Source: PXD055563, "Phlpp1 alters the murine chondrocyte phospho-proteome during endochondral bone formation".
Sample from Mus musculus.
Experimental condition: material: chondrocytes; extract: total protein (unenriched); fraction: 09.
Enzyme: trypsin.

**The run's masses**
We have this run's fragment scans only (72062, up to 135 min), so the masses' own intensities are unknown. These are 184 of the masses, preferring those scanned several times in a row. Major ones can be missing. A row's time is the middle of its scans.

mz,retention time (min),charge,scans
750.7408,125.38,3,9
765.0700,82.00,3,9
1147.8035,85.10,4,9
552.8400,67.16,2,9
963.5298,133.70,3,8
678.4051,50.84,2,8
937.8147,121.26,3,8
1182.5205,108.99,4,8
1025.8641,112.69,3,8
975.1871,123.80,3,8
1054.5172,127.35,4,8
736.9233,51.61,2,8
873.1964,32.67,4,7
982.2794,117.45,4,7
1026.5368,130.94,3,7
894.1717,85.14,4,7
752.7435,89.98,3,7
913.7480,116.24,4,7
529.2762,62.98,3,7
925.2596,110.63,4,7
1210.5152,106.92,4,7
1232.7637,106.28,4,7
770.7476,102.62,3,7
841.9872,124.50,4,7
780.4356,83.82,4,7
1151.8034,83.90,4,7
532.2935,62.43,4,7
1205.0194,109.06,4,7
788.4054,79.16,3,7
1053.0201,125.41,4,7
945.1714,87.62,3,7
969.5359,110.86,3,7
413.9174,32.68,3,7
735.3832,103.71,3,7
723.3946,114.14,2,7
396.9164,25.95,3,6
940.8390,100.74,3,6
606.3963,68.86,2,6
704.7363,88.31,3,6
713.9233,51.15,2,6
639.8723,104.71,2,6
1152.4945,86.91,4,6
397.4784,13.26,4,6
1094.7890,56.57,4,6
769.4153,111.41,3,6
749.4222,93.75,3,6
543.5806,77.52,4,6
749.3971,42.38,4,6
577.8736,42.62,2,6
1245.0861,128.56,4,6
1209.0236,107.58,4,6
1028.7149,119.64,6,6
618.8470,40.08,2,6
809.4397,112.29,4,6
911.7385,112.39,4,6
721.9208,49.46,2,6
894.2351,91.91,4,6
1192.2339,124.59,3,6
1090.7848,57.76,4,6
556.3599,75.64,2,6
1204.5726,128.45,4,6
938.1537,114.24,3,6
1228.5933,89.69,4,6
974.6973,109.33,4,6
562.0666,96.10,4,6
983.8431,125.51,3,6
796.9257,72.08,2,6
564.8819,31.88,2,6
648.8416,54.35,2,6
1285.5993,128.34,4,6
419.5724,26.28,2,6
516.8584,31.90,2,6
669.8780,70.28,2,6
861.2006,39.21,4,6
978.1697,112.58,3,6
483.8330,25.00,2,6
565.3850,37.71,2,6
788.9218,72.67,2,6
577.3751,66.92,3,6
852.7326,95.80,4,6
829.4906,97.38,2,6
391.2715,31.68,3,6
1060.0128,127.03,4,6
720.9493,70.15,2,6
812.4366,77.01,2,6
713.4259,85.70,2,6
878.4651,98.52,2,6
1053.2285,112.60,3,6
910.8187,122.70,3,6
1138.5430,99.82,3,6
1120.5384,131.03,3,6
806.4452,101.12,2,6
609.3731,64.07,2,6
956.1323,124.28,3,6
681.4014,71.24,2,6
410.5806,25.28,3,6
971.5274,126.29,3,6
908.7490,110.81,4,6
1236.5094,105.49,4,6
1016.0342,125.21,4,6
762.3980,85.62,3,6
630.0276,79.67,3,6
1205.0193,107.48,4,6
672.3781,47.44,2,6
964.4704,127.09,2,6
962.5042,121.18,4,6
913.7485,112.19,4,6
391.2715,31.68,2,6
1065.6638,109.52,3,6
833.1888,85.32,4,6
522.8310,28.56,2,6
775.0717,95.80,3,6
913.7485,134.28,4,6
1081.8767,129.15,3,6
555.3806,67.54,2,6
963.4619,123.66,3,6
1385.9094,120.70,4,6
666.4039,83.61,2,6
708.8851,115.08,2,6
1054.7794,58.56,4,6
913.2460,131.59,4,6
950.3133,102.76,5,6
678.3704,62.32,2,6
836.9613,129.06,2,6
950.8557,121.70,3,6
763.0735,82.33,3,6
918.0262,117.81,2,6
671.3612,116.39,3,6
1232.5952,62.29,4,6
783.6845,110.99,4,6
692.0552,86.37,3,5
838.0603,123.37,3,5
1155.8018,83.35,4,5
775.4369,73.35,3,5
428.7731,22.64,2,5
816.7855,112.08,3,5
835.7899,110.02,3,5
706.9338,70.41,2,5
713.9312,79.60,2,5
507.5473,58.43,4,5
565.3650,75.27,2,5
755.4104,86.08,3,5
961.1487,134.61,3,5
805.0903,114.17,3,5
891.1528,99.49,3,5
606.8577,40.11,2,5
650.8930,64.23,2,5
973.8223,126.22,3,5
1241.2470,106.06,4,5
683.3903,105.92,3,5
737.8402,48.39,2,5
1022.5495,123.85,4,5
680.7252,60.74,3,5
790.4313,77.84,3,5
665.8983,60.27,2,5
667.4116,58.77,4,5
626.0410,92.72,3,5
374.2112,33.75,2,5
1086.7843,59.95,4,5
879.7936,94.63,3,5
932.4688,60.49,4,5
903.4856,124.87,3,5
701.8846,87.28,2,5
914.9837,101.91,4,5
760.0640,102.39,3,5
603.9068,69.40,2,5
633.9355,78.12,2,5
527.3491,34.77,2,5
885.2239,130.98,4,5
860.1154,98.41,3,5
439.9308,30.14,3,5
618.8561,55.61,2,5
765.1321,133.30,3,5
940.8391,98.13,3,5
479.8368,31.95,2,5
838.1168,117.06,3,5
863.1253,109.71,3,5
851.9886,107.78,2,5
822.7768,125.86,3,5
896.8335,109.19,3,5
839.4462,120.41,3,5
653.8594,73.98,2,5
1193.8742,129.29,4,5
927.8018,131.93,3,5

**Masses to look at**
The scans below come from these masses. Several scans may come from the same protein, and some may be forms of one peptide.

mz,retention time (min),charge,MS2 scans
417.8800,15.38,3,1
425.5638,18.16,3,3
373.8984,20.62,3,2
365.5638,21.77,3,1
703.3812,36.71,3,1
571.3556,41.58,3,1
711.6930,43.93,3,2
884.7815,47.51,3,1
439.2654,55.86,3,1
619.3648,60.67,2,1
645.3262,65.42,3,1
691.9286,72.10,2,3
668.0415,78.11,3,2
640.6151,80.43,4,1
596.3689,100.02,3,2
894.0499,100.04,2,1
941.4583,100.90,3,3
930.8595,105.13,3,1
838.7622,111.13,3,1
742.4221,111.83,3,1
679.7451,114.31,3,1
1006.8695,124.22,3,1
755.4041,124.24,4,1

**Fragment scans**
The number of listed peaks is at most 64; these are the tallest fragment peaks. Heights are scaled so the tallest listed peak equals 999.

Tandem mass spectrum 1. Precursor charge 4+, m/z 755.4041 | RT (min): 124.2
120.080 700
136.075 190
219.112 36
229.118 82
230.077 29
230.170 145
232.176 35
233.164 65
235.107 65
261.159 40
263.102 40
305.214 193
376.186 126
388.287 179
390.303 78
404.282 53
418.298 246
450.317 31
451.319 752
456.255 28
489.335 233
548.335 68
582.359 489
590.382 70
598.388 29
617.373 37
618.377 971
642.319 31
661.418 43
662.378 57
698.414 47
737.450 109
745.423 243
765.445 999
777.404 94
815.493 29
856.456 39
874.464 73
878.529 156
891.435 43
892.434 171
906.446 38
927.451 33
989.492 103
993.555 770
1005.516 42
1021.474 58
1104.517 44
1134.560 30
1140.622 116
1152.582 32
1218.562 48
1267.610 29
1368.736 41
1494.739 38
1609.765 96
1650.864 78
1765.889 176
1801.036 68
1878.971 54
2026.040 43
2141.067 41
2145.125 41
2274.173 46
Fragment matches: 451.319 [y1 +K[TMTpro]] | 582.359 [y2 +M] | 745.423 [y3 +Y] | 874.464 [y4 +E] | 989.492 [y5 +D] | 1104.517 [y6 +D] | 1218.562 [y7 +N] | 1650.864 [y8 +K[TMTpro]] | 1765.889 [y9 +D] | 1878.971 [y10 +L] | 2026.040 [y11 +F] | 2141.067 [y12 +D] | 418.298 [b1 +[TMTpro]-L] | 489.335 [b2 +A] | 618.377 [b3 +E] | 765.445 [b4 +F] | 878.529 [b5 +I] | 993.555 [b6 +D] | 1140.622 [b7 +F] | 1368.736 [b9 +LD] | 1801.036 [b10 +K[TMTpro]] | 2145.125 [b13 +NDD] | 2274.173 [b14 +E] | 856.456 [y4-H2O] | 390.303 [a1] | 590.382 [a3] | 737.450 [a4] | 229.118 [internal-ID] | 230.077 [internal-ND] | 233.164 [internal-FI-CO] | 235.107 [internal-DF-CO] | 261.159 [internal-FI] | 263.102 [internal-DF] | 376.186 [internal-FID] | 548.335 [internal-DK[TMTpro]] | 661.418 [internal-LDK[TMTpro]] | 662.378 [internal-DK[TMTpro]N] | 777.404 [internal-DK[TMTpro]ND] | 120.080 [immonium F] | 136.075 [immonium Y] | 305.214 [cleaved tag]
Peptide call: [TMTpro]-LAEFIDFLDK[TMTpro]NDDEYMK[TMTpro], 99%
Source protein: GDP-fucose protein O-fucosyltransferase 4 (Fut11, Q8BHC9)

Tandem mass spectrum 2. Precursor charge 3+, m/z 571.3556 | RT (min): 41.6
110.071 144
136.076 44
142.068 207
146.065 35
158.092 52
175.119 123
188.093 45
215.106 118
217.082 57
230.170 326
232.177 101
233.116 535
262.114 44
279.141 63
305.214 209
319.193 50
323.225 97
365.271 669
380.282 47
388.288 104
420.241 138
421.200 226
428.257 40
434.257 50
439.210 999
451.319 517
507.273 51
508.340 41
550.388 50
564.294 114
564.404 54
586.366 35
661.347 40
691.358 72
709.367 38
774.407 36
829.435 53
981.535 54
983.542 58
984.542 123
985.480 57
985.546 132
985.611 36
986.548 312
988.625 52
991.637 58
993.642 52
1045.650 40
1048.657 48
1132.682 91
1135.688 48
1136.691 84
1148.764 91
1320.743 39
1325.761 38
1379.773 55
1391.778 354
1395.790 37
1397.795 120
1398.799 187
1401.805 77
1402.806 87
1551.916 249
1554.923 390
Fragment matches: 451.319 [y1 +K[TMTpro]] | 1148.764 [y5] | 420.241 [b1 +[TMTpro]-D] | 507.273 [b2 +S] | 564.294 [b3 +G] | 661.347 [b4 +P] | 829.435 [b6 +PA] | 305.214 [cleaved tag]
Peptide call: [TMTpro]-DSGPPAK[TMTpro]K[TMTpro], 90%
Source protein: Nuclear ubiquitous casein and cyclin-dependent kinase substrate 1 (Nucks1, Q80XU3)

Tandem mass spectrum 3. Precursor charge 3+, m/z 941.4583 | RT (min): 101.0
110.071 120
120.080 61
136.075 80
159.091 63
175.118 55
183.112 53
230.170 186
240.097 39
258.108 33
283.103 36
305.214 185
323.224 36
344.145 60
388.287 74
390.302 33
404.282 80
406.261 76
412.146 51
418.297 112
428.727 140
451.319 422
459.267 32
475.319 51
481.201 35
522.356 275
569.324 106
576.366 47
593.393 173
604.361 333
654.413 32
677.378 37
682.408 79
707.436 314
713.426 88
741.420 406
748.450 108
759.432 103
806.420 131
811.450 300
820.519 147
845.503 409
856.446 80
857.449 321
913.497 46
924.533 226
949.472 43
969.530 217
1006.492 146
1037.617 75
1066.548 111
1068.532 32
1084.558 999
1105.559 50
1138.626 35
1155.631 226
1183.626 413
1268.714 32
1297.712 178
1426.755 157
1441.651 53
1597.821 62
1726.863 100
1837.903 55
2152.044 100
Fragment matches: 175.118 [y1 +R] | 459.267 [y4 +QGV] | 949.472 [y8] | 1006.492 [y9 +G] | 1105.559 [y10 +V] | 404.282 [b1 +[TMTpro]-V] | 677.378 [b4 +TGD] | 806.420 [b5 +E] | 1441.651 [b10] | 136.075 [immonium Y] | 159.091 [immonium W] | 305.214 [cleaved tag]
Peptide call: [TMTpro]-VTGDEWGDNYYLVGPYTEQGVR, 90%
Source protein: Glycogen [starch] synthase, muscle (Gys1, Q9Z1E4)

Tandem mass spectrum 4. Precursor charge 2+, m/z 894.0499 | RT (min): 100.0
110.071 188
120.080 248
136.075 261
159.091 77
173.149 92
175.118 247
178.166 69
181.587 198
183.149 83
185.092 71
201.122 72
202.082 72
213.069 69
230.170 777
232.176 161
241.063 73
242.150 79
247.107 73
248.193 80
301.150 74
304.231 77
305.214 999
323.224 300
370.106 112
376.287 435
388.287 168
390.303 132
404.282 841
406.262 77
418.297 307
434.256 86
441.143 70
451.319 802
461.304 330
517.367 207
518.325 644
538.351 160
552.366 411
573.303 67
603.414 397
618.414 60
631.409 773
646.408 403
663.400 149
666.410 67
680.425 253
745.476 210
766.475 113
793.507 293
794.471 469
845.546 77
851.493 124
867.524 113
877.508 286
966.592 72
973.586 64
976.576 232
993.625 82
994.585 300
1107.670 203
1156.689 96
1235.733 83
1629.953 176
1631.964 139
Fragment matches: 451.319 [y1 +K[TMTpro]] | 552.366 [y2 +T] | 680.425 [y3 +Q] | 793.507 [y4 +L] | 993.625 [y6 +TV] | 1156.689 [y7 +Y] | 404.282 [b1 +[TMTpro]-V] | 461.304 [b2 +G] | 518.325 [b3 +G] | 631.409 [b4 +I] | 794.471 [b5 +Y] | 994.585 [b7 +TV] | 1107.670 [b8 +L] | 1235.733 [b9 +Q] | 663.400 [y3-NH3] | 877.508 [b6-H2O] | 976.576 [b7-H2O] | 376.287 [a1] | 603.414 [a4] | 766.475 [a5] | 966.592 [a7] | 201.122 [internal-TV] | 242.150 [internal-LQ] | 136.075 [immonium Y] | 305.214 [cleaved tag]
Peptide call: [TMTpro]-VGGIYTVLQTK[TMTpro], 99%
Source protein: Glycogen [starch] synthase, muscle (Gys1, Q9Z1E4)

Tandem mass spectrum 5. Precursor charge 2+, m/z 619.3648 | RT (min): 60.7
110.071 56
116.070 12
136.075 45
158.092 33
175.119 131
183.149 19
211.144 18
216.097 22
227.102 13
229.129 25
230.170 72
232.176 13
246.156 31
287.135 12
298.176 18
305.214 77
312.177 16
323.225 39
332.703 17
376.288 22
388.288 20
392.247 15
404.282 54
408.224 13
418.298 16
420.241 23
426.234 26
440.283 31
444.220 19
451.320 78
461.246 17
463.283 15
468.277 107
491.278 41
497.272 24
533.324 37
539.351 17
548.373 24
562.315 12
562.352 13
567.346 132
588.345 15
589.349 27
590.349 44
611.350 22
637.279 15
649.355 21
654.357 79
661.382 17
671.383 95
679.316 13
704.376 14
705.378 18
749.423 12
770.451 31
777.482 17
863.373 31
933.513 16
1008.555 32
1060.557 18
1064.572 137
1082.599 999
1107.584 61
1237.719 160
Fragment matches: 175.119 [y1 +R] | 246.156 [y2 +A] | 461.246 [y4 +SQ] | 671.383 [y6 +PL] | 770.451 [y7 +V] | 468.277 [b1 +[TMTpro]-Y] | 567.346 [b2 +V] | 777.482 [b4 +PL] | 158.092 [y1-NH3] | 229.129 [y2-NH3] | 444.220 [y4-NH3] | 654.357 [y6-NH3] | 440.283 [a1] | 539.351 [a2] | 1237.719 [prec] | 287.135 [internal-SQA] | 298.176 [internal-PLS] | 426.234 [internal-PLSQ] | 497.272 [internal-PLSQA] | 136.075 [immonium Y] | 305.214 [cleaved tag]
Peptide call: [TMTpro]-YVPLSQAR, 98%
Source protein: Methionine synthase (Mtr, A6H5Y3)

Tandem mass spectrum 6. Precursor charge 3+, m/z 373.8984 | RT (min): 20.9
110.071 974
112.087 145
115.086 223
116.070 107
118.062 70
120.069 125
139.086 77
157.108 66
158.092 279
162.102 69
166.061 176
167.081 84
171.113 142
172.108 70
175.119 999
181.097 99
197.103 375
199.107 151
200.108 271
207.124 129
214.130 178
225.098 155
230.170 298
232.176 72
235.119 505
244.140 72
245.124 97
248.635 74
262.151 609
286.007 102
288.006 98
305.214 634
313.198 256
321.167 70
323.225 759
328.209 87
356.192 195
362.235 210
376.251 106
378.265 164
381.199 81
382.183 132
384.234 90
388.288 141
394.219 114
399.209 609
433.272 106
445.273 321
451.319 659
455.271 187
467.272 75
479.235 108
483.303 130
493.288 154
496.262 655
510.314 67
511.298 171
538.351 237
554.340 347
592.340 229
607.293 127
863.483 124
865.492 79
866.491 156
Fragment matches: 451.319 [y1 +K[TMTpro]] | 538.351 [y2 +S] | 313.198 [b3 +VGR] | 511.298 [b5 +PT] | 139.086 [b2-H2O] | 493.288 [b5-H2O] | 483.303 [a5] | 112.087 [immonium R-NH3] | 305.214 [cleaved tag]
Peptide call: VGRPTASK[TMTpro], 70%
Source protein: Nuclear ubiquitous casein and cyclin-dependent kinase substrate 1 (Nucks1, Q80XU3), if the peptide is right

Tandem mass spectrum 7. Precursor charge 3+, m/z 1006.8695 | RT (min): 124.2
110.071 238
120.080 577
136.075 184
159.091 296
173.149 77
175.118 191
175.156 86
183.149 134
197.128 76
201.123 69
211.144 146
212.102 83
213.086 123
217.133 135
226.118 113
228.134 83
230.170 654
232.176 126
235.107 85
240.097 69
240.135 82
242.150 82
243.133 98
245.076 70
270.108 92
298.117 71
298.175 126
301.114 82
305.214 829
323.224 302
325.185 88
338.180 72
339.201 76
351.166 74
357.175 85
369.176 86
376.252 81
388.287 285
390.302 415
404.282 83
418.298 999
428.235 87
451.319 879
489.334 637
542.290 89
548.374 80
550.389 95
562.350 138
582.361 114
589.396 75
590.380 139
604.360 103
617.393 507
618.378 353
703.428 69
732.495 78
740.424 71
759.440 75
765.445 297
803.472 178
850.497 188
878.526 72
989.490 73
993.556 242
Same neutral mass as scan 1, at another charge and at about the same time. The peaks in common include scan 1's b2, b3, b4, b5, b6, y1, y2 and y5.
Fragment matches: 451.319 [y1 +K[TMTpro]] | 582.361 [y2 +M] | 989.490 [y5 +DEY] | 418.298 [b1 +[TMTpro]-L] | 489.334 [b2 +A] | 618.378 [b3 +E] | 765.445 [b4 +F] | 878.526 [b5 +I] | 993.556 [b6 +D] | 390.302 [a1] | 590.380 [a3] | 245.076 [internal-DE] | 120.080 [immonium F] | 136.075 [immonium Y] | 305.214 [cleaved tag]
Peptide call: [TMTpro]-LAEFIDFLDK[TMTpro]NDDEYMK[TMTpro], 99%
Source protein: GDP-fucose protein O-fucosyltransferase 4 (Fut11, Q8BHC9)

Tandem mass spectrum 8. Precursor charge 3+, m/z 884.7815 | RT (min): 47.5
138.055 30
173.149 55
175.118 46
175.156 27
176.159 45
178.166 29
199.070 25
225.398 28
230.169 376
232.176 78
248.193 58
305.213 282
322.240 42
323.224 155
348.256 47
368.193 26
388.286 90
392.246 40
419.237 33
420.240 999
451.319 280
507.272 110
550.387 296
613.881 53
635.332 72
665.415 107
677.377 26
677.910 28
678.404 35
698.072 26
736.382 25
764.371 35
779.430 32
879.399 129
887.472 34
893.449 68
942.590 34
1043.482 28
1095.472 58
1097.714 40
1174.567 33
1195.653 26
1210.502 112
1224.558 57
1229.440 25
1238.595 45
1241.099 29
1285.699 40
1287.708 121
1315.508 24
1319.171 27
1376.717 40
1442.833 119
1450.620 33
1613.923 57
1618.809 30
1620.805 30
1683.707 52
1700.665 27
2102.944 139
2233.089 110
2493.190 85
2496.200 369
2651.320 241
Fragment matches: 451.319 [y1 +K[TMTpro]] | 550.387 [y2 +V] | 665.415 [y3 +D] | 1097.714 [y4 +K[TMTpro]] | 613.881 [y5^2 +E] | 678.404 [y6^2 +E] | 1442.833 [y7 +S] | 779.430 [y8^2 +D] | 887.472 [y10^2 +SE] | 2233.089 [y14] | 420.240 [b1 +[TMTpro]-N[Deamidated]] | 507.272 [b2 +S] | 635.332 [b3 +Q] | 764.371 [b4 +E] | 879.399 [b5 +D] | 1095.472 [b7 +SE] | 1210.502 [b8 +D] | 2102.944 [b13] | 392.246 [a1] | 736.382 [a4] | 677.377 [internal-EK[TMTpro]D] | 305.213 [cleaved tag]
Peptide call: [TMTpro]-N[Deamidated]SQEDSEDSEEK[TMTpro]DVK[TMTpro], 99%
Source protein: Nuclear ubiquitous casein and cyclin-dependent kinase substrate 1 (Nucks1, Q80XU3)

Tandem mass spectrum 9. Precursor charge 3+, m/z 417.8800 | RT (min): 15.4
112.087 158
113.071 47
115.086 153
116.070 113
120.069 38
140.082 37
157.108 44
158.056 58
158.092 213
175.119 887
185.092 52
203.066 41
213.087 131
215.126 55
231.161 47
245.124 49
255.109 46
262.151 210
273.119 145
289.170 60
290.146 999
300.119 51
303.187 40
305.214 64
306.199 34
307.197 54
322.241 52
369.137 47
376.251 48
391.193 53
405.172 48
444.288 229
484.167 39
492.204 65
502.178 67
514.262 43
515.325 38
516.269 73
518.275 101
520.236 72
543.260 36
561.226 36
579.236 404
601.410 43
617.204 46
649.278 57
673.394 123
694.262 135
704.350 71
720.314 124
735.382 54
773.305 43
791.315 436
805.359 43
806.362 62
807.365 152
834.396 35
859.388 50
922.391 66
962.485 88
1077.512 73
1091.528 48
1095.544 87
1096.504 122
Fragment matches: 175.119 [y1 +R] | 290.146 [y2 +D] | 405.172 [y3 +D] | 492.204 [y4 +S] | 579.236 [y5 +S] | 694.262 [y6 +D] | 791.315 [y7 +P] | 231.161 [b1^2 +[TMTpro]-R] | 673.394 [b3 +PD] | 962.485 [b6 +SSD] | 1077.512 [b7 +D] | 157.108 [y1-H2O] | 158.092 [y1-NH3] | 273.119 [y2-NH3] | 561.226 [y5-H2O] | 773.305 [y7-H2O] | 185.092 [internal-PD-CO] | 203.066 [internal-DS] | 213.087 [internal-PD] | 300.119 [internal-PDS] | 502.178 [internal-PDSSD] | 617.204 [internal-PDSSDD] | 112.087 [immonium R-NH3] | 305.214 [cleaved tag]
Peptide call: [TMTpro]-RPDSSDDR, 99%
Source protein: Zinc finger RNA-binding protein (Zfr, O88532)
Probable second peptide in the scan: [TMTpro]-ARAEEESR (3+, m/z 417.89): 262.151 [y2] | 391.193 [y3] | 520.236 [y4] | 649.278 [y5] | 720.314 [y6]

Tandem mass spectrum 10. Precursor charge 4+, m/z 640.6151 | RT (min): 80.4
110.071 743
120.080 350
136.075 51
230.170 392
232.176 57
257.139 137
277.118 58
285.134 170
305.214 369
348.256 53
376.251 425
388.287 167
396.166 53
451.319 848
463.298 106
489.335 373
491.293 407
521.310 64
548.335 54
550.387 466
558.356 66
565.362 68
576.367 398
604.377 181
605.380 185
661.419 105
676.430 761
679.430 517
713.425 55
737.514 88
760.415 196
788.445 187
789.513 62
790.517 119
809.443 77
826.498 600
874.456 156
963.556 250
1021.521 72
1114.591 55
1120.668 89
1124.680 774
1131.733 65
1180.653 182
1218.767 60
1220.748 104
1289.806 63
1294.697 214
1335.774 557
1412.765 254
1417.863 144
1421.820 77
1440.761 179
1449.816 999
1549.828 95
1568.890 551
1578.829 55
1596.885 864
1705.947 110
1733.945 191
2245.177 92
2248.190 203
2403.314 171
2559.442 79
Fragment matches: 451.319 [y1 +K[TMTpro]] | 550.387 [y2 +V] | 679.430 [y3 +E] | 826.498 [y4 +F] | 963.556 [y5 +H] | 376.251 [b1 +[TMTpro]-A] | 489.335 [b2 +I] | 576.367 [b3 +S] | 788.445 [b5 +PD] | 1220.748 [b6 +K[TMTpro]] | 1335.774 [b7 +D] | 1449.816 [b8 +N] | 1596.885 [b9 +F] | 1733.945 [b10 +H] | 661.419 [y3-H2O] | 558.356 [b3-H2O] | 348.256 [a1] | 1421.820 [a8] | 1568.890 [a9] | 1705.947 [a10] | 2559.442 [prec] | 257.139 [internal-FH-CO] | 277.118 [internal-FE] | 285.134 [internal-FH] | 548.335 [internal-DK[TMTpro]] | 760.415 [internal-PDK[TMTpro]D] | 809.443 [internal-K[TMTpro]DNF] | 874.456 [internal-PDK[TMTpro]DN] | 1021.521 [internal-PDK[TMTpro]DNF] | 110.071 [immonium H] | 120.080 [immonium F] | 305.214 [cleaved tag]
Peptide call: [TMTpro]-AISPDK[TMTpro]DNFHFEVK[TMTpro], 99%
Source protein: NAD(P) transhydrogenase, mitochondrial (Nnt, Q61941)

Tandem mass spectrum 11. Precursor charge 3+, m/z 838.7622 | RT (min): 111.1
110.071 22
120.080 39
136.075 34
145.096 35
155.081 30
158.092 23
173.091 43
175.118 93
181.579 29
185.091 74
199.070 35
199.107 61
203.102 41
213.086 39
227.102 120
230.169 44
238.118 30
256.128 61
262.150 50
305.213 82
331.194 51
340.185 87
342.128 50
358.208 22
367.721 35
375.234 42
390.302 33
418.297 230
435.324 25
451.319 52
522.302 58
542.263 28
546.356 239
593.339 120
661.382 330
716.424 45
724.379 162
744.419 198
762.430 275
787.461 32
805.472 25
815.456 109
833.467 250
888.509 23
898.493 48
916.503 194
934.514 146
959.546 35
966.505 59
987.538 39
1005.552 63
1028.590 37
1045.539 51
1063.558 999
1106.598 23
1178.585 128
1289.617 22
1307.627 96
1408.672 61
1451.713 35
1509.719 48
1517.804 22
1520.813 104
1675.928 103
Fragment matches: 175.118 [y1 +R] | 262.150 [y2 +S] | 375.234 [y3 +L] | 522.302 [y4 +F] | 593.339 [y5 +A] | 724.379 [y6 +M] | 966.505 [y8 +EL] | 1063.558 [y9 +P] | 1178.585 [y10 +D] | 1307.627 [y11 +E] | 1408.672 [y12 +T] | 1509.719 [y13 +T] | 418.297 [b1 +[TMTpro]-L] | 546.356 [b2 +Q] | 661.382 [b3 +D] | 762.430 [b4 +T] | 833.467 [b5 +A] | 934.514 [b6 +T] | 1005.552 [b7 +A] | 1106.598 [b8 +T] | 1451.713 [b11 +TED] | 158.092 [y1-NH3] | 358.208 [y3-NH3] | 1045.539 [y9-H2O] | 1289.617 [y11-H2O] | 744.419 [b4-H2O] | 815.456 [b5-H2O] | 916.503 [b6-H2O] | 987.538 [b7-H2O] | 390.302 [a1] | 805.472 [a5] | 145.096 [internal-TA-CO] | 155.081 [internal-TA-H2O] | 173.091 [internal-TA] | 185.091 [internal-DP-CO] | 199.107 [internal-PE-CO] | 203.102 [internal-TT] | 213.086 [internal-DP] | 227.102 [internal-PE] | 340.185 [internal-PEL] | 342.128 [internal-EDP] | 542.263 [internal-PELMA] | 120.080 [immonium F] | 305.213 [cleaved tag]
Peptide call: [TMTpro]-LQDTATATTEDPELMAFLSR, 99%
Source protein: GDP-fucose protein O-fucosyltransferase 4 (Fut11, Q8BHC9)

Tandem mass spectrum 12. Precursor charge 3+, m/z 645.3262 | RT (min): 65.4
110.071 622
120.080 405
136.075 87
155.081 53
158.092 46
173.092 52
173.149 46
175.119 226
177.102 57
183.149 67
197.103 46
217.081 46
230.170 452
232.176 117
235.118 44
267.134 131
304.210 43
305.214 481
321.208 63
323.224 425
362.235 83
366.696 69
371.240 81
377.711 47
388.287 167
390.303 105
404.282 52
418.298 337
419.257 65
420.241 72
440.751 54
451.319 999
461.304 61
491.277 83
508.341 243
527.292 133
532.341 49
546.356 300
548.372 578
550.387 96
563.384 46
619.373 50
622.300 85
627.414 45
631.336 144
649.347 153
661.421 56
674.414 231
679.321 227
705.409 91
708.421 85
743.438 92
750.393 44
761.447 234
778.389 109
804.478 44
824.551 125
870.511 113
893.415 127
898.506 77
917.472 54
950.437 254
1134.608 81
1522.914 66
Fragment matches: 451.319 [y1 +K[TMTpro]] | 508.341 [y2 +G] | 708.421 [y4 +AE] | 420.241 [b1 +[TMTpro]-D] | 622.300 [b3 +SD] | 679.321 [b4 +G] | 778.389 [b5 +V] | 893.415 [b6 +D] | 950.437 [b7 +G] | 619.373 [y3-H2O] | 750.393 [a5] | 120.080 [immonium F] | 305.214 [cleaved tag]
Peptide call: [TMTpro]-DSDGVDGFEAEGK[TMTpro], 99%
Source protein: Zinc finger RNA-binding protein (Zfr, O88532)

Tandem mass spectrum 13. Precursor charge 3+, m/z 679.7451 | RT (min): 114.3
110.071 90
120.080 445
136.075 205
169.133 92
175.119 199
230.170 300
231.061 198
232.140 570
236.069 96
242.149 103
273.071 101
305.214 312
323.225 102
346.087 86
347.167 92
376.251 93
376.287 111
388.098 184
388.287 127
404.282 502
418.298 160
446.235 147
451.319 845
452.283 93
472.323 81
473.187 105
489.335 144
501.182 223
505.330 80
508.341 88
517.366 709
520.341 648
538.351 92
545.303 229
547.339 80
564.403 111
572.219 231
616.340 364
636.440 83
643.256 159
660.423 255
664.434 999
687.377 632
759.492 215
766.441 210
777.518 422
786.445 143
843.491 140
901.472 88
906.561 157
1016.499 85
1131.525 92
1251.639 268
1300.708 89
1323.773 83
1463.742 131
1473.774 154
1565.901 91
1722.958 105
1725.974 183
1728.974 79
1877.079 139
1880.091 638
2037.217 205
Fragment matches: 175.119 [y1 +R] | 472.323 [y4 +AIL] | 843.491 [y7 +EIE] | 1300.708 [y11] | 1323.773 [b6] | 1565.901 [b8 +IE] | 2037.217 [prec] | 305.214 [cleaved tag]
Peptide call: [TMTpro]-K[TMTpro]TLQDEIEAILR, 90%
Source protein: Methionine synthase (Mtr, A6H5Y3)
Probable second peptide in the scan: [TMTpro]-VIFLEDDDVAAVVDGR (3+, m/z 679.70): 232.140 [y2] | 347.167 [y3] | 446.235 [y4] | 517.366 [b2] | 545.303 [y5] | 616.340 [y6] | 664.434 [b3] | 687.377 [y7] | 777.518 [b4] | 786.445 [y8] | 901.472 [y9] | 906.561 [b5] | 1016.499 [y10] | 1131.525 [y11] | 1251.639 [b8]

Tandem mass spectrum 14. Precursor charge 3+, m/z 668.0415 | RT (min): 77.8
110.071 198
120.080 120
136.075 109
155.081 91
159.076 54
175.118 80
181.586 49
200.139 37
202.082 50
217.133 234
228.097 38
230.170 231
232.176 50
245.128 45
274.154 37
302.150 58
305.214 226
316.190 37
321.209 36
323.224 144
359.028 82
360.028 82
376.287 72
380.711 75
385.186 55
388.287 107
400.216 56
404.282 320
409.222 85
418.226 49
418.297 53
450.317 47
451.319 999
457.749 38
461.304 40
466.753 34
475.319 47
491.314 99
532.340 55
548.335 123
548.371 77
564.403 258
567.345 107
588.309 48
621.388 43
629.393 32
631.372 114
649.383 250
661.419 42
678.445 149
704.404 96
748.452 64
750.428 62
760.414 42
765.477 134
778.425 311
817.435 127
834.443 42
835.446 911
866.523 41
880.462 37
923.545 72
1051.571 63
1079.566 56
Fragment matches: 451.319 [y1 +K[TMTpro]] | 564.403 [y2 +I] | 678.445 [y3 +N] | 765.477 [y4 +S] | 866.523 [y5 +T] | 923.545 [y6 +G] | 404.282 [b1 +[TMTpro]-V] | 491.314 [b2 +S] | 548.335 [b3 +G] | 649.383 [b4 +T] | 778.425 [b5 +E] | 835.446 [b6 +G] | 1079.566 [b8 +PF] | 661.419 [y3-NH3] | 748.452 [y4-NH3] | 631.372 [b4-H2O] | 760.414 [b5-H2O] | 817.435 [b6-H2O] | 376.287 [a1] | 621.388 [a4] | 750.428 [a5] | 1051.571 [a8] | 155.081 [internal-GP] | 159.076 [internal-GT] | 202.082 [internal-SN] | 217.133 [internal-PF-CO] | 245.128 [internal-PF] | 302.150 [internal-GPF] | 120.080 [immonium F] | 305.214 [cleaved tag]
Peptide call: [TMTpro]-VSGTEGPFGTSNIK[TMTpro], 99%
Source protein: Nischarin (Nisch, Q80TM9)

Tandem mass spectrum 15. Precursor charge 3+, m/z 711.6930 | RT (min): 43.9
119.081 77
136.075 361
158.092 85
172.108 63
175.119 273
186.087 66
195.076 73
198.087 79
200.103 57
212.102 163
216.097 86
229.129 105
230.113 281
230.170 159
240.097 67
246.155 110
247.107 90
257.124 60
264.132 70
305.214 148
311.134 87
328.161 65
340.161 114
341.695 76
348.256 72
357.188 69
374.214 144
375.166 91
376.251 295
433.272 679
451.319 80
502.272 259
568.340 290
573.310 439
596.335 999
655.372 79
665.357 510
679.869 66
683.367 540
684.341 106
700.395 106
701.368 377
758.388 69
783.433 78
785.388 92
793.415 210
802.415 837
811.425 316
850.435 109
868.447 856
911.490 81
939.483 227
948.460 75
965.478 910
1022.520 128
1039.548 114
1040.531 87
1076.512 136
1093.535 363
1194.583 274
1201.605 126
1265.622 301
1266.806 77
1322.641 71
Fragment matches: 175.119 [y1 +R] | 246.155 [y2 +A] | 374.214 [y3 +Q] | 502.272 [y4 +Q] | 573.310 [y5 +A] | 701.368 [y6 +Q] | 802.415 [y7 +T] | 965.478 [y8 +Y] | 1093.535 [y9 +Q] | 1194.583 [y10 +T] | 1265.622 [y11 +A] | 1322.641 [y12 +G] | 376.251 [b1 +[TMTpro]-A] | 433.272 [b2 +G] | 596.335 [b3 +Y] | 683.367 [b4 +S] | 811.425 [b5 +Q] | 868.447 [b6 +G] | 939.483 [b7 +A] | 1040.531 [b8 +T] | 158.092 [y1-NH3] | 229.129 [y2-NH3] | 357.188 [y3-NH3] | 684.341 [y6-NH3] | 785.388 [y7-NH3] | 948.460 [y8-NH3] | 1076.512 [y9-NH3] | 665.357 [b4-H2O] | 793.415 [b5-H2O] | 850.435 [b6-H2O] | 1022.520 [b8-H2O] | 348.256 [a1] | 568.340 [a3] | 655.372 [a4] | 783.433 [a5] | 911.490 [a7] | 172.108 [internal-QA-CO] | 186.087 [internal-QG] | 198.087 [internal-SQ-H2O] | 200.103 [internal-QA] | 212.102 [internal-TQ-H2O] | 216.097 [internal-SQ] | 230.113 [internal-TQ] | 257.124 [internal-QQ] | 328.161 [internal-QAQ] | 136.075 [immonium Y] | 305.214 [cleaved tag]
Peptide call: [TMTpro]-AGYSQGATQYTQAQQAR, 99%
Source protein: Zinc finger RNA-binding protein (Zfr, O88532)

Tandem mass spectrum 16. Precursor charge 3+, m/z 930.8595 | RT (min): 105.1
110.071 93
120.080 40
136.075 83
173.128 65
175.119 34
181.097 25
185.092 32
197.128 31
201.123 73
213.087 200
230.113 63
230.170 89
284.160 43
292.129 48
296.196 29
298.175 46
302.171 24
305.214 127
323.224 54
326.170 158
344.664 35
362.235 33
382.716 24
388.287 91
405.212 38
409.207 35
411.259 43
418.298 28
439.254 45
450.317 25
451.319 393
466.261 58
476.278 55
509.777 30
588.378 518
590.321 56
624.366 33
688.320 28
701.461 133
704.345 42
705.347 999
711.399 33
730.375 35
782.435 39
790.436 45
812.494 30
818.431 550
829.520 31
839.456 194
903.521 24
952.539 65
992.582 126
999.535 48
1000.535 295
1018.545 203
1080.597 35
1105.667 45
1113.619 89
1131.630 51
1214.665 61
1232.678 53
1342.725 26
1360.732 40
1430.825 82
Fragment matches: 451.319 [y1 +K[TMTpro]] | 588.378 [y2 +H] | 701.461 [y3 +I] | 829.520 [y4 +Q] | 992.582 [y5 +Y] | 1105.667 [y6 +I] | 1430.825 [y9 +PDI] | 362.235 [b1 +[TMTpro]-G] | 476.278 [b2 +N] | 590.321 [b3 +N] | 705.347 [b4 +D] | 818.431 [b5 +I] | 1018.545 [b7 +LS] | 1131.630 [b8 +I] | 1232.678 [b9 +T] | 1360.732 [b10 +Q] | 812.494 [y4-NH3] | 688.320 [b4-NH3] | 1000.535 [b7-H2O] | 1113.619 [b8-H2O] | 1214.665 [b9-H2O] | 1342.725 [b10-H2O] | 790.436 [a5] | 173.128 [internal-LS-CO] | 185.092 [internal-PD-CO] | 201.123 [internal-LS] | 213.087 [internal-PD] | 230.113 [internal-TQ] | 284.160 [internal-SIT-H2O] | 292.129 [internal-YQ] | 302.171 [internal-SIT] | 326.170 [internal-PDI] | 405.212 [internal-IYQ] | 439.254 [internal-PDII] | 730.375 [internal-PDIIYQ] | 110.071 [immonium H] | 136.075 [immonium Y] | 305.214 [cleaved tag]
Peptide call: [TMTpro]-GNNDILSITQPDIIYQIHK[TMTpro], 99%
Source protein: Methionine synthase (Mtr, A6H5Y3)

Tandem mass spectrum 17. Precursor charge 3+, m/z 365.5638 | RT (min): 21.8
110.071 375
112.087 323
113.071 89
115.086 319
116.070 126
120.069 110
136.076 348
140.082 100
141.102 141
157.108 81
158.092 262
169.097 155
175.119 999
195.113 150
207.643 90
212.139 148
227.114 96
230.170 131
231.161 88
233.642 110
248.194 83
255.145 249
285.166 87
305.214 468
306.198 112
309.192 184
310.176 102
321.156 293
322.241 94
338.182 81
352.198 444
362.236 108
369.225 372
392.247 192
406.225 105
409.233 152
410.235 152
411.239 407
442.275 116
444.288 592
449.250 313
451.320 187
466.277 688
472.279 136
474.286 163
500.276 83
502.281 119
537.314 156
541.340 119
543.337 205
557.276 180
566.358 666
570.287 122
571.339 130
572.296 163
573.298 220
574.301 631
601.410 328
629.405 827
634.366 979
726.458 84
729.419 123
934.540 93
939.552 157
Fragment matches: 175.119 [y1 +R] | 369.225 [y3 +PP] | 466.277 [y4 +P] | 233.642 [y4^2] | 537.314 [y5 +A] | 634.366 [y6 +P] | 231.161 [b1^2 +[TMTpro]-R] | 629.405 [b3 +PA] | 726.458 [b4 +P] | 157.108 [y1-H2O] | 158.092 [y1-NH3] | 255.145 [y2-NH3] | 352.198 [y3-NH3] | 449.250 [y4-NH3] | 541.340 [b2-NH3] | 306.198 [b3-H2O^2] | 601.410 [a3] | 112.087 [immonium R-NH3] | 305.214 [cleaved tag]
Peptide call: [TMTpro]-RPAPPPR, 99%
Source protein: GDP-fucose protein O-fucosyltransferase 4 (Fut11, Q8BHC9) (or a close relative)

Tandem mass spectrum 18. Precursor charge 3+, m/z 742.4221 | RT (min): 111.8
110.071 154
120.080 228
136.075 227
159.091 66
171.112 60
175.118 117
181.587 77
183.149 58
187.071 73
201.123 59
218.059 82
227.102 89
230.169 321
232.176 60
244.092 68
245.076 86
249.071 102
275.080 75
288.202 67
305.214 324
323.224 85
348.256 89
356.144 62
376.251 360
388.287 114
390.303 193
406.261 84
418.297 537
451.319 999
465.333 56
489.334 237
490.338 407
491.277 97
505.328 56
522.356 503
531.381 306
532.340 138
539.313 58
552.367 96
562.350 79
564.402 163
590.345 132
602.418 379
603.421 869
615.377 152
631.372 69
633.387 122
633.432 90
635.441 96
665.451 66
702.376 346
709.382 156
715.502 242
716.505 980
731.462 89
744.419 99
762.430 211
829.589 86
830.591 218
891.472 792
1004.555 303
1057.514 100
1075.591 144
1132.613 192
Fragment matches: 451.319 [y1 +K[TMTpro]] | 522.356 [y2 +A] | 635.441 [y3 +I] | 532.340 [b2 +[TMTpro]-NL] | 633.387 [b3 +T] | 762.430 [b4 +E] | 891.472 [b5 +E] | 1004.555 [b6 +L] | 1075.591 [b7 +A] | 1132.613 [b8 +G] | 505.328 [y2-NH3] | 615.377 [b3-H2O] | 744.419 [b4-H2O] | 305.214 [cleaved tag]
Peptide call: [TMTpro]-NLTEELAGLDETIAK[TMTpro], 98%
Source protein: Myosin-3 (Myh3, P13541)

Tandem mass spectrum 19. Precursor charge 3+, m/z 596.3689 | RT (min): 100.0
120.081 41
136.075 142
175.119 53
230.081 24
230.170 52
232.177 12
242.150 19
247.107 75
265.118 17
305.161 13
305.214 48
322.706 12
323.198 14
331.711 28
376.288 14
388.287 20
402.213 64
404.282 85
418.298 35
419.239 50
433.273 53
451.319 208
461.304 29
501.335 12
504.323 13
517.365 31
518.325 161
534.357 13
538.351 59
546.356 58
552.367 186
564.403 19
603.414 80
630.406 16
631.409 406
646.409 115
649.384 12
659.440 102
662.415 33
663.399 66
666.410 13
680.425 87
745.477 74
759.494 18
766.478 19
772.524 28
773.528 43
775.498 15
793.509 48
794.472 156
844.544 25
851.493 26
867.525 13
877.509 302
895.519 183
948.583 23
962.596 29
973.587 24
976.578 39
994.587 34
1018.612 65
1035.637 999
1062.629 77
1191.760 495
The same neutral mass as scan 4, at another charge and at about the same time. The peaks in common include scan 4's b3, b4, b5, b7, y1, y2, y3 and y4.
Fragment matches: 451.319 [y1 +K[TMTpro]] | 552.367 [y2 +T] | 680.425 [y3 +Q] | 793.509 [y4 +L] | 404.282 [b1 +[TMTpro]-V] | 461.304 [b2 +G] | 518.325 [b3 +G] | 631.409 [b4 +I] | 794.472 [b5 +Y] | 895.519 [b6 +T] | 994.587 [b7 +V] | 534.357 [y2-H2O] | 662.415 [y3-H2O] | 663.399 [y3-NH3] | 331.711 [y3-H2O^2] | 775.498 [y4-H2O] | 877.509 [b6-H2O] | 976.578 [b7-H2O] | 376.288 [a1] | 603.414 [a4] | 766.478 [a5] | 867.525 [a6] | 242.150 [internal-LQ] | 247.107 [internal-YT-H2O] | 265.118 [internal-YT] | 136.075 [immonium Y] | 305.214 [cleaved tag]
Peptide call: [TMTpro]-VGGIYTVLQTK[TMTpro], 99%
Source protein: Glycogen [starch] synthase, muscle (Gys1, Q9Z1E4)

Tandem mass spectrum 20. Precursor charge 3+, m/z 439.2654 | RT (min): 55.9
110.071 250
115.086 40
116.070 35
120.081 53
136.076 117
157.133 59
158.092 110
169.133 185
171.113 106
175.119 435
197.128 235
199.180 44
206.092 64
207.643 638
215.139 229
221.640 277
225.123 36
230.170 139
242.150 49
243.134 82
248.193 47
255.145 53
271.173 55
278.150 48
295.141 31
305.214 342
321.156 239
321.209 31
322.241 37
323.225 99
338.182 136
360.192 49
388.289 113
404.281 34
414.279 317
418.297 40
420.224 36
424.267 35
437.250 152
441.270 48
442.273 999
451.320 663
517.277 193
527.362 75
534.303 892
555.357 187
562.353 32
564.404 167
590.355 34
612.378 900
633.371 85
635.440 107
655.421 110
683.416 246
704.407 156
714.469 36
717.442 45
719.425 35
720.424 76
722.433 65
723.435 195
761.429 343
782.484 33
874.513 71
Fragment matches: 175.119 [y1 +R] | 338.182 [y2 +Y] | 437.250 [y3 +V] | 534.303 [y4 +P] | 633.371 [y5 +V] | 704.407 [y6 +A] | 761.429 [y7 +G] | 874.513 [y8 +L] | 442.273 [b1 +[TMTpro]-H] | 221.640 [b1^2] | 555.357 [b2 +L] | 612.378 [b3 +G] | 683.416 [b4 +A] | 782.484 [b5 +V] | 158.092 [y1-NH3] | 321.156 [y2-NH3] | 420.224 [y3-NH3] | 517.277 [y4-NH3] | 414.279 [a1] | 527.362 [a2] | 655.421 [a4] | 169.133 [internal-VP-CO] | 171.113 [internal-LG] | 197.128 [internal-VP] | 242.150 [internal-LGA] | 360.192 [internal-PVY] | 110.071 [immonium H] | 136.076 [immonium Y] | 305.214 [cleaved tag]
Peptide call: [TMTpro]-HLGAVPVYR, 99%
Source protein: GDP-fucose protein O-fucosyltransferase 4 (Fut11, Q8BHC9)

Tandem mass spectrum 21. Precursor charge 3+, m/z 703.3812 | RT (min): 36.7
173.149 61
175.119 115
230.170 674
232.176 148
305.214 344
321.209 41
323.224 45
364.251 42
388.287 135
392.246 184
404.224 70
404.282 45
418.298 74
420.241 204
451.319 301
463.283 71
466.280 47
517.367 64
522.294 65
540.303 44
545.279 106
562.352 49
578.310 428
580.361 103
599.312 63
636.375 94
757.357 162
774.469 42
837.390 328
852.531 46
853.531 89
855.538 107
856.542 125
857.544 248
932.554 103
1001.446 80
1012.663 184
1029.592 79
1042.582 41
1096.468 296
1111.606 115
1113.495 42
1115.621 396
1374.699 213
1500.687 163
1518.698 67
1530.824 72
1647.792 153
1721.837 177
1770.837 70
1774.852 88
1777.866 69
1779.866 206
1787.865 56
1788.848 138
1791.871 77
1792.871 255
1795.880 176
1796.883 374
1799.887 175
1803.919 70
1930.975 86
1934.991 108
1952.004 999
Fragment matches: 451.319 [y1 +K[TMTpro]] | 580.361 [y2 +E] | 1012.663 [y3 +K[TMTpro]] | 636.375 [y6^2 +SGD] | 1530.824 [y9 +SGD] | 392.246 [b1 +[TMTpro]-S] | 463.283 [b2 +A] | 578.310 [b3 +D] | 837.390 [b6 +SGD] | 1096.468 [b9 +SGD] | 562.352 [y2-H2O] | 364.251 [a1] | 305.214 [cleaved tag]
Peptide call: [TMTpro]-SADSGDSGDK[TMTpro]EK[TMTpro], 99%
Source protein: Serine/threonine-protein kinase LATS1 (Lats1, Q8BYR2)

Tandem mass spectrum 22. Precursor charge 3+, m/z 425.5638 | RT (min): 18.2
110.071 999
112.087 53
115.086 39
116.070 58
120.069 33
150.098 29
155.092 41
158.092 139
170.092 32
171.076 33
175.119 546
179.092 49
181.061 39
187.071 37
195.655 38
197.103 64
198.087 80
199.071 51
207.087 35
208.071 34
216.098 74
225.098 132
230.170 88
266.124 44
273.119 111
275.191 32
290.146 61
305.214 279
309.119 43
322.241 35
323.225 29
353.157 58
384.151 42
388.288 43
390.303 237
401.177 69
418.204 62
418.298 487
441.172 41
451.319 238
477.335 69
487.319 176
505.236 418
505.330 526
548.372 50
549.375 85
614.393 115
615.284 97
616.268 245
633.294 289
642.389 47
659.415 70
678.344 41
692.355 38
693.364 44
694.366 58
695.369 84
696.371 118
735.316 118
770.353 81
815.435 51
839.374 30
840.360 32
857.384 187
Fragment matches: 175.119 [y1 +R] | 290.146 [y2 +D] | 418.204 [y3 +Q] | 505.236 [y4 +S] | 633.294 [y5 +Q] | 770.353 [y6 +H] | 857.384 [y7 +S] | 418.298 [b1 +[TMTpro]-I] | 505.330 [b2 +S] | 642.389 [b3 +H] | 158.092 [y1-NH3] | 273.119 [y2-NH3] | 401.177 [y3-NH3] | 615.284 [y5-H2O] | 616.268 [y5-NH3] | 839.374 [y7-H2O] | 840.360 [y7-NH3] | 487.319 [b2-H2O] | 390.303 [a1] | 477.335 [a2] | 614.393 [a3] | 197.103 [internal-SH-CO] | 198.087 [internal-QS-H2O] | 207.087 [internal-SH-H2O] | 216.098 [internal-QS] | 225.098 [internal-SH] | 266.124 [internal-HQ] | 353.157 [internal-SHQ] | 110.071 [immonium H] | 112.087 [immonium R-NH3] | 305.214 [cleaved tag]
Peptide call: [TMTpro]-ISHQSQDR, 99%
Source protein: 14 kDa phosphohistidine phosphatase (Phpt1, Q9DAK9)

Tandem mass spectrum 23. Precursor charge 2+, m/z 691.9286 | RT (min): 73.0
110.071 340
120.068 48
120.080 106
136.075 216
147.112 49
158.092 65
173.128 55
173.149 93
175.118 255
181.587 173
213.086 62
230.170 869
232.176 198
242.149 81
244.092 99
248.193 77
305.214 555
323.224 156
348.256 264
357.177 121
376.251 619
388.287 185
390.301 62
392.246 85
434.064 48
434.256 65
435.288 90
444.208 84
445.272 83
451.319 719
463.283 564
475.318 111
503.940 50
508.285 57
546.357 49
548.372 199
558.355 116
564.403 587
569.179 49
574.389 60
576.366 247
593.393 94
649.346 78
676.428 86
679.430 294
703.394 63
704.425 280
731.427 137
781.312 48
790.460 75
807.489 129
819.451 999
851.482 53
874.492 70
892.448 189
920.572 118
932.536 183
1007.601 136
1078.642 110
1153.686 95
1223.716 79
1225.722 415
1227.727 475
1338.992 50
Fragment matches: 451.319 [y1 +K[TMTpro]] | 564.403 [y2 +L] | 679.430 [y3 +D] | 807.489 [y4 +Q] | 920.572 [y5 +L] | 1007.601 [y6 +S] | 376.251 [b1 +[TMTpro]-A] | 463.283 [b2 +S] | 576.366 [b3 +L] | 704.425 [b4 +Q] | 819.451 [b5 +D] | 932.536 [b6 +L] | 790.460 [y4-NH3] | 445.272 [b2-H2O] | 558.355 [b3-H2O] | 348.256 [a1] | 435.288 [a2] | 548.372 [a3] | 676.428 [a4] | 242.149 [internal-LQ] | 244.092 [internal-QD] | 357.177 [internal-LQD] | 444.208 [internal-SLQD] | 305.214 [cleaved tag]
Peptide call: [TMTpro]-ASLQDLK[TMTpro], 99%
Source protein: Nischarin (Nisch, Q80TM9)

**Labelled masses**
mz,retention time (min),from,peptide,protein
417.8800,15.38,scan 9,[TMTpro]-RPDSSDDR,Zfr
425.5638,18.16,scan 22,[TMTpro]-ISHQSQDR,Phpt1
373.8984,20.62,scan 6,VGRPTASK[TMTpro] (uncertain),"Nucks1, if the peptide is right"
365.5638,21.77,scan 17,[TMTpro]-RPAPPPR,Fut11 (or a close relative)
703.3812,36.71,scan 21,[TMTpro]-SADSGDSGDK[TMTpro]EK[TMTpro],Lats1
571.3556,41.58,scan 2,[TMTpro]-DSGPPAK[TMTpro]K[TMTpro],Nucks1
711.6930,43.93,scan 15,[TMTpro]-AGYSQGATQYTQAQQAR,Zfr
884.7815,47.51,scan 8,[TMTpro]-N[Deamidated]SQEDSEDSEEK[TMTpro]DVK[TMTpro],Nucks1
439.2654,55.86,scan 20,[TMTpro]-HLGAVPVYR,Fut11
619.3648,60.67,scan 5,[TMTpro]-YVPLSQAR,Mtr
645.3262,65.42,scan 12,[TMTpro]-DSDGVDGFEAEGK[TMTpro],Zfr
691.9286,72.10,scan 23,[TMTpro]-ASLQDLK[TMTpro],Nisch
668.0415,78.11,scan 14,[TMTpro]-VSGTEGPFGTSNIK[TMTpro],Nisch
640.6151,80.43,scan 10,[TMTpro]-AISPDK[TMTpro]DNFHFEVK[TMTpro],Nnt
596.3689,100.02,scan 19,[TMTpro]-VGGIYTVLQTK[TMTpro],Gys1
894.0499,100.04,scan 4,[TMTpro]-VGGIYTVLQTK[TMTpro],Gys1
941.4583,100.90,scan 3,[TMTpro]-VTGDEWGDNYYLVGPYTEQGVR,Gys1
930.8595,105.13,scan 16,[TMTpro]-GNNDILSITQPDIIYQIHK[TMTpro],Mtr
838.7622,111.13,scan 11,[TMTpro]-LQDTATATTEDPELMAFLSR,Fut11
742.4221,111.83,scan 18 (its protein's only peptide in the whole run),[TMTpro]-NLTEELAGLDETIAK[TMTpro],Myh3 (rests on one peptide)
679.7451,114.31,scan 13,[TMTpro]-K[TMTpro]TLQDEIEAILR,Mtr
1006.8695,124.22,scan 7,[TMTpro]-LAEFIDFLDK[TMTpro]NDDEYMK[TMTpro],Fut11
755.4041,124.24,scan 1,[TMTpro]-LAEFIDFLDK[TMTpro]NDDEYMK[TMTpro],Fut11

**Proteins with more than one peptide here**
- Scans 1, 7, 11, 17 and 20: 4 peptides of GDP-fucose protein O-fucosyltransferase 4 (Fut11, Q8BHC9). These scans cover residues 188-194, 250-269, 294-302 and 329-345 of its 489 residues. 1 of the peptides could also come from a close relative.
- Scans 2 and 8: 2 peptides of Nuclear ubiquitous casein and cyclin-dependent kinase substrate 1 (Nucks1, Q80XU3). These scans cover residues 29-36 and 53-67 of its 234 residues. Scan 6 may belong here too.
- Scans 3, 4 and 19: 2 peptides of Glycogen [starch] synthase, muscle (Gys1, Q9Z1E4). These scans cover residues 40-50 and 53-74 of its 738 residues.
- Scans 5, 13 and 16: 3 peptides of Methionine synthase (Mtr, A6H5Y3). These scans cover residues 3-14, 52-70 and 917-924 of its 1253 residues.
- Scans 9, 12 and 15: 3 peptides of Zinc finger RNA-binding protein (Zfr, O88532). These scans cover residues 192-208, 718-725 and 1053-1065 of its 1074 residues.
- Scans 14 and 23: 2 peptides of Nischarin (Nisch, Q80TM9). These scans cover residues 193-206 and 1003-1009 of its 1593 residues.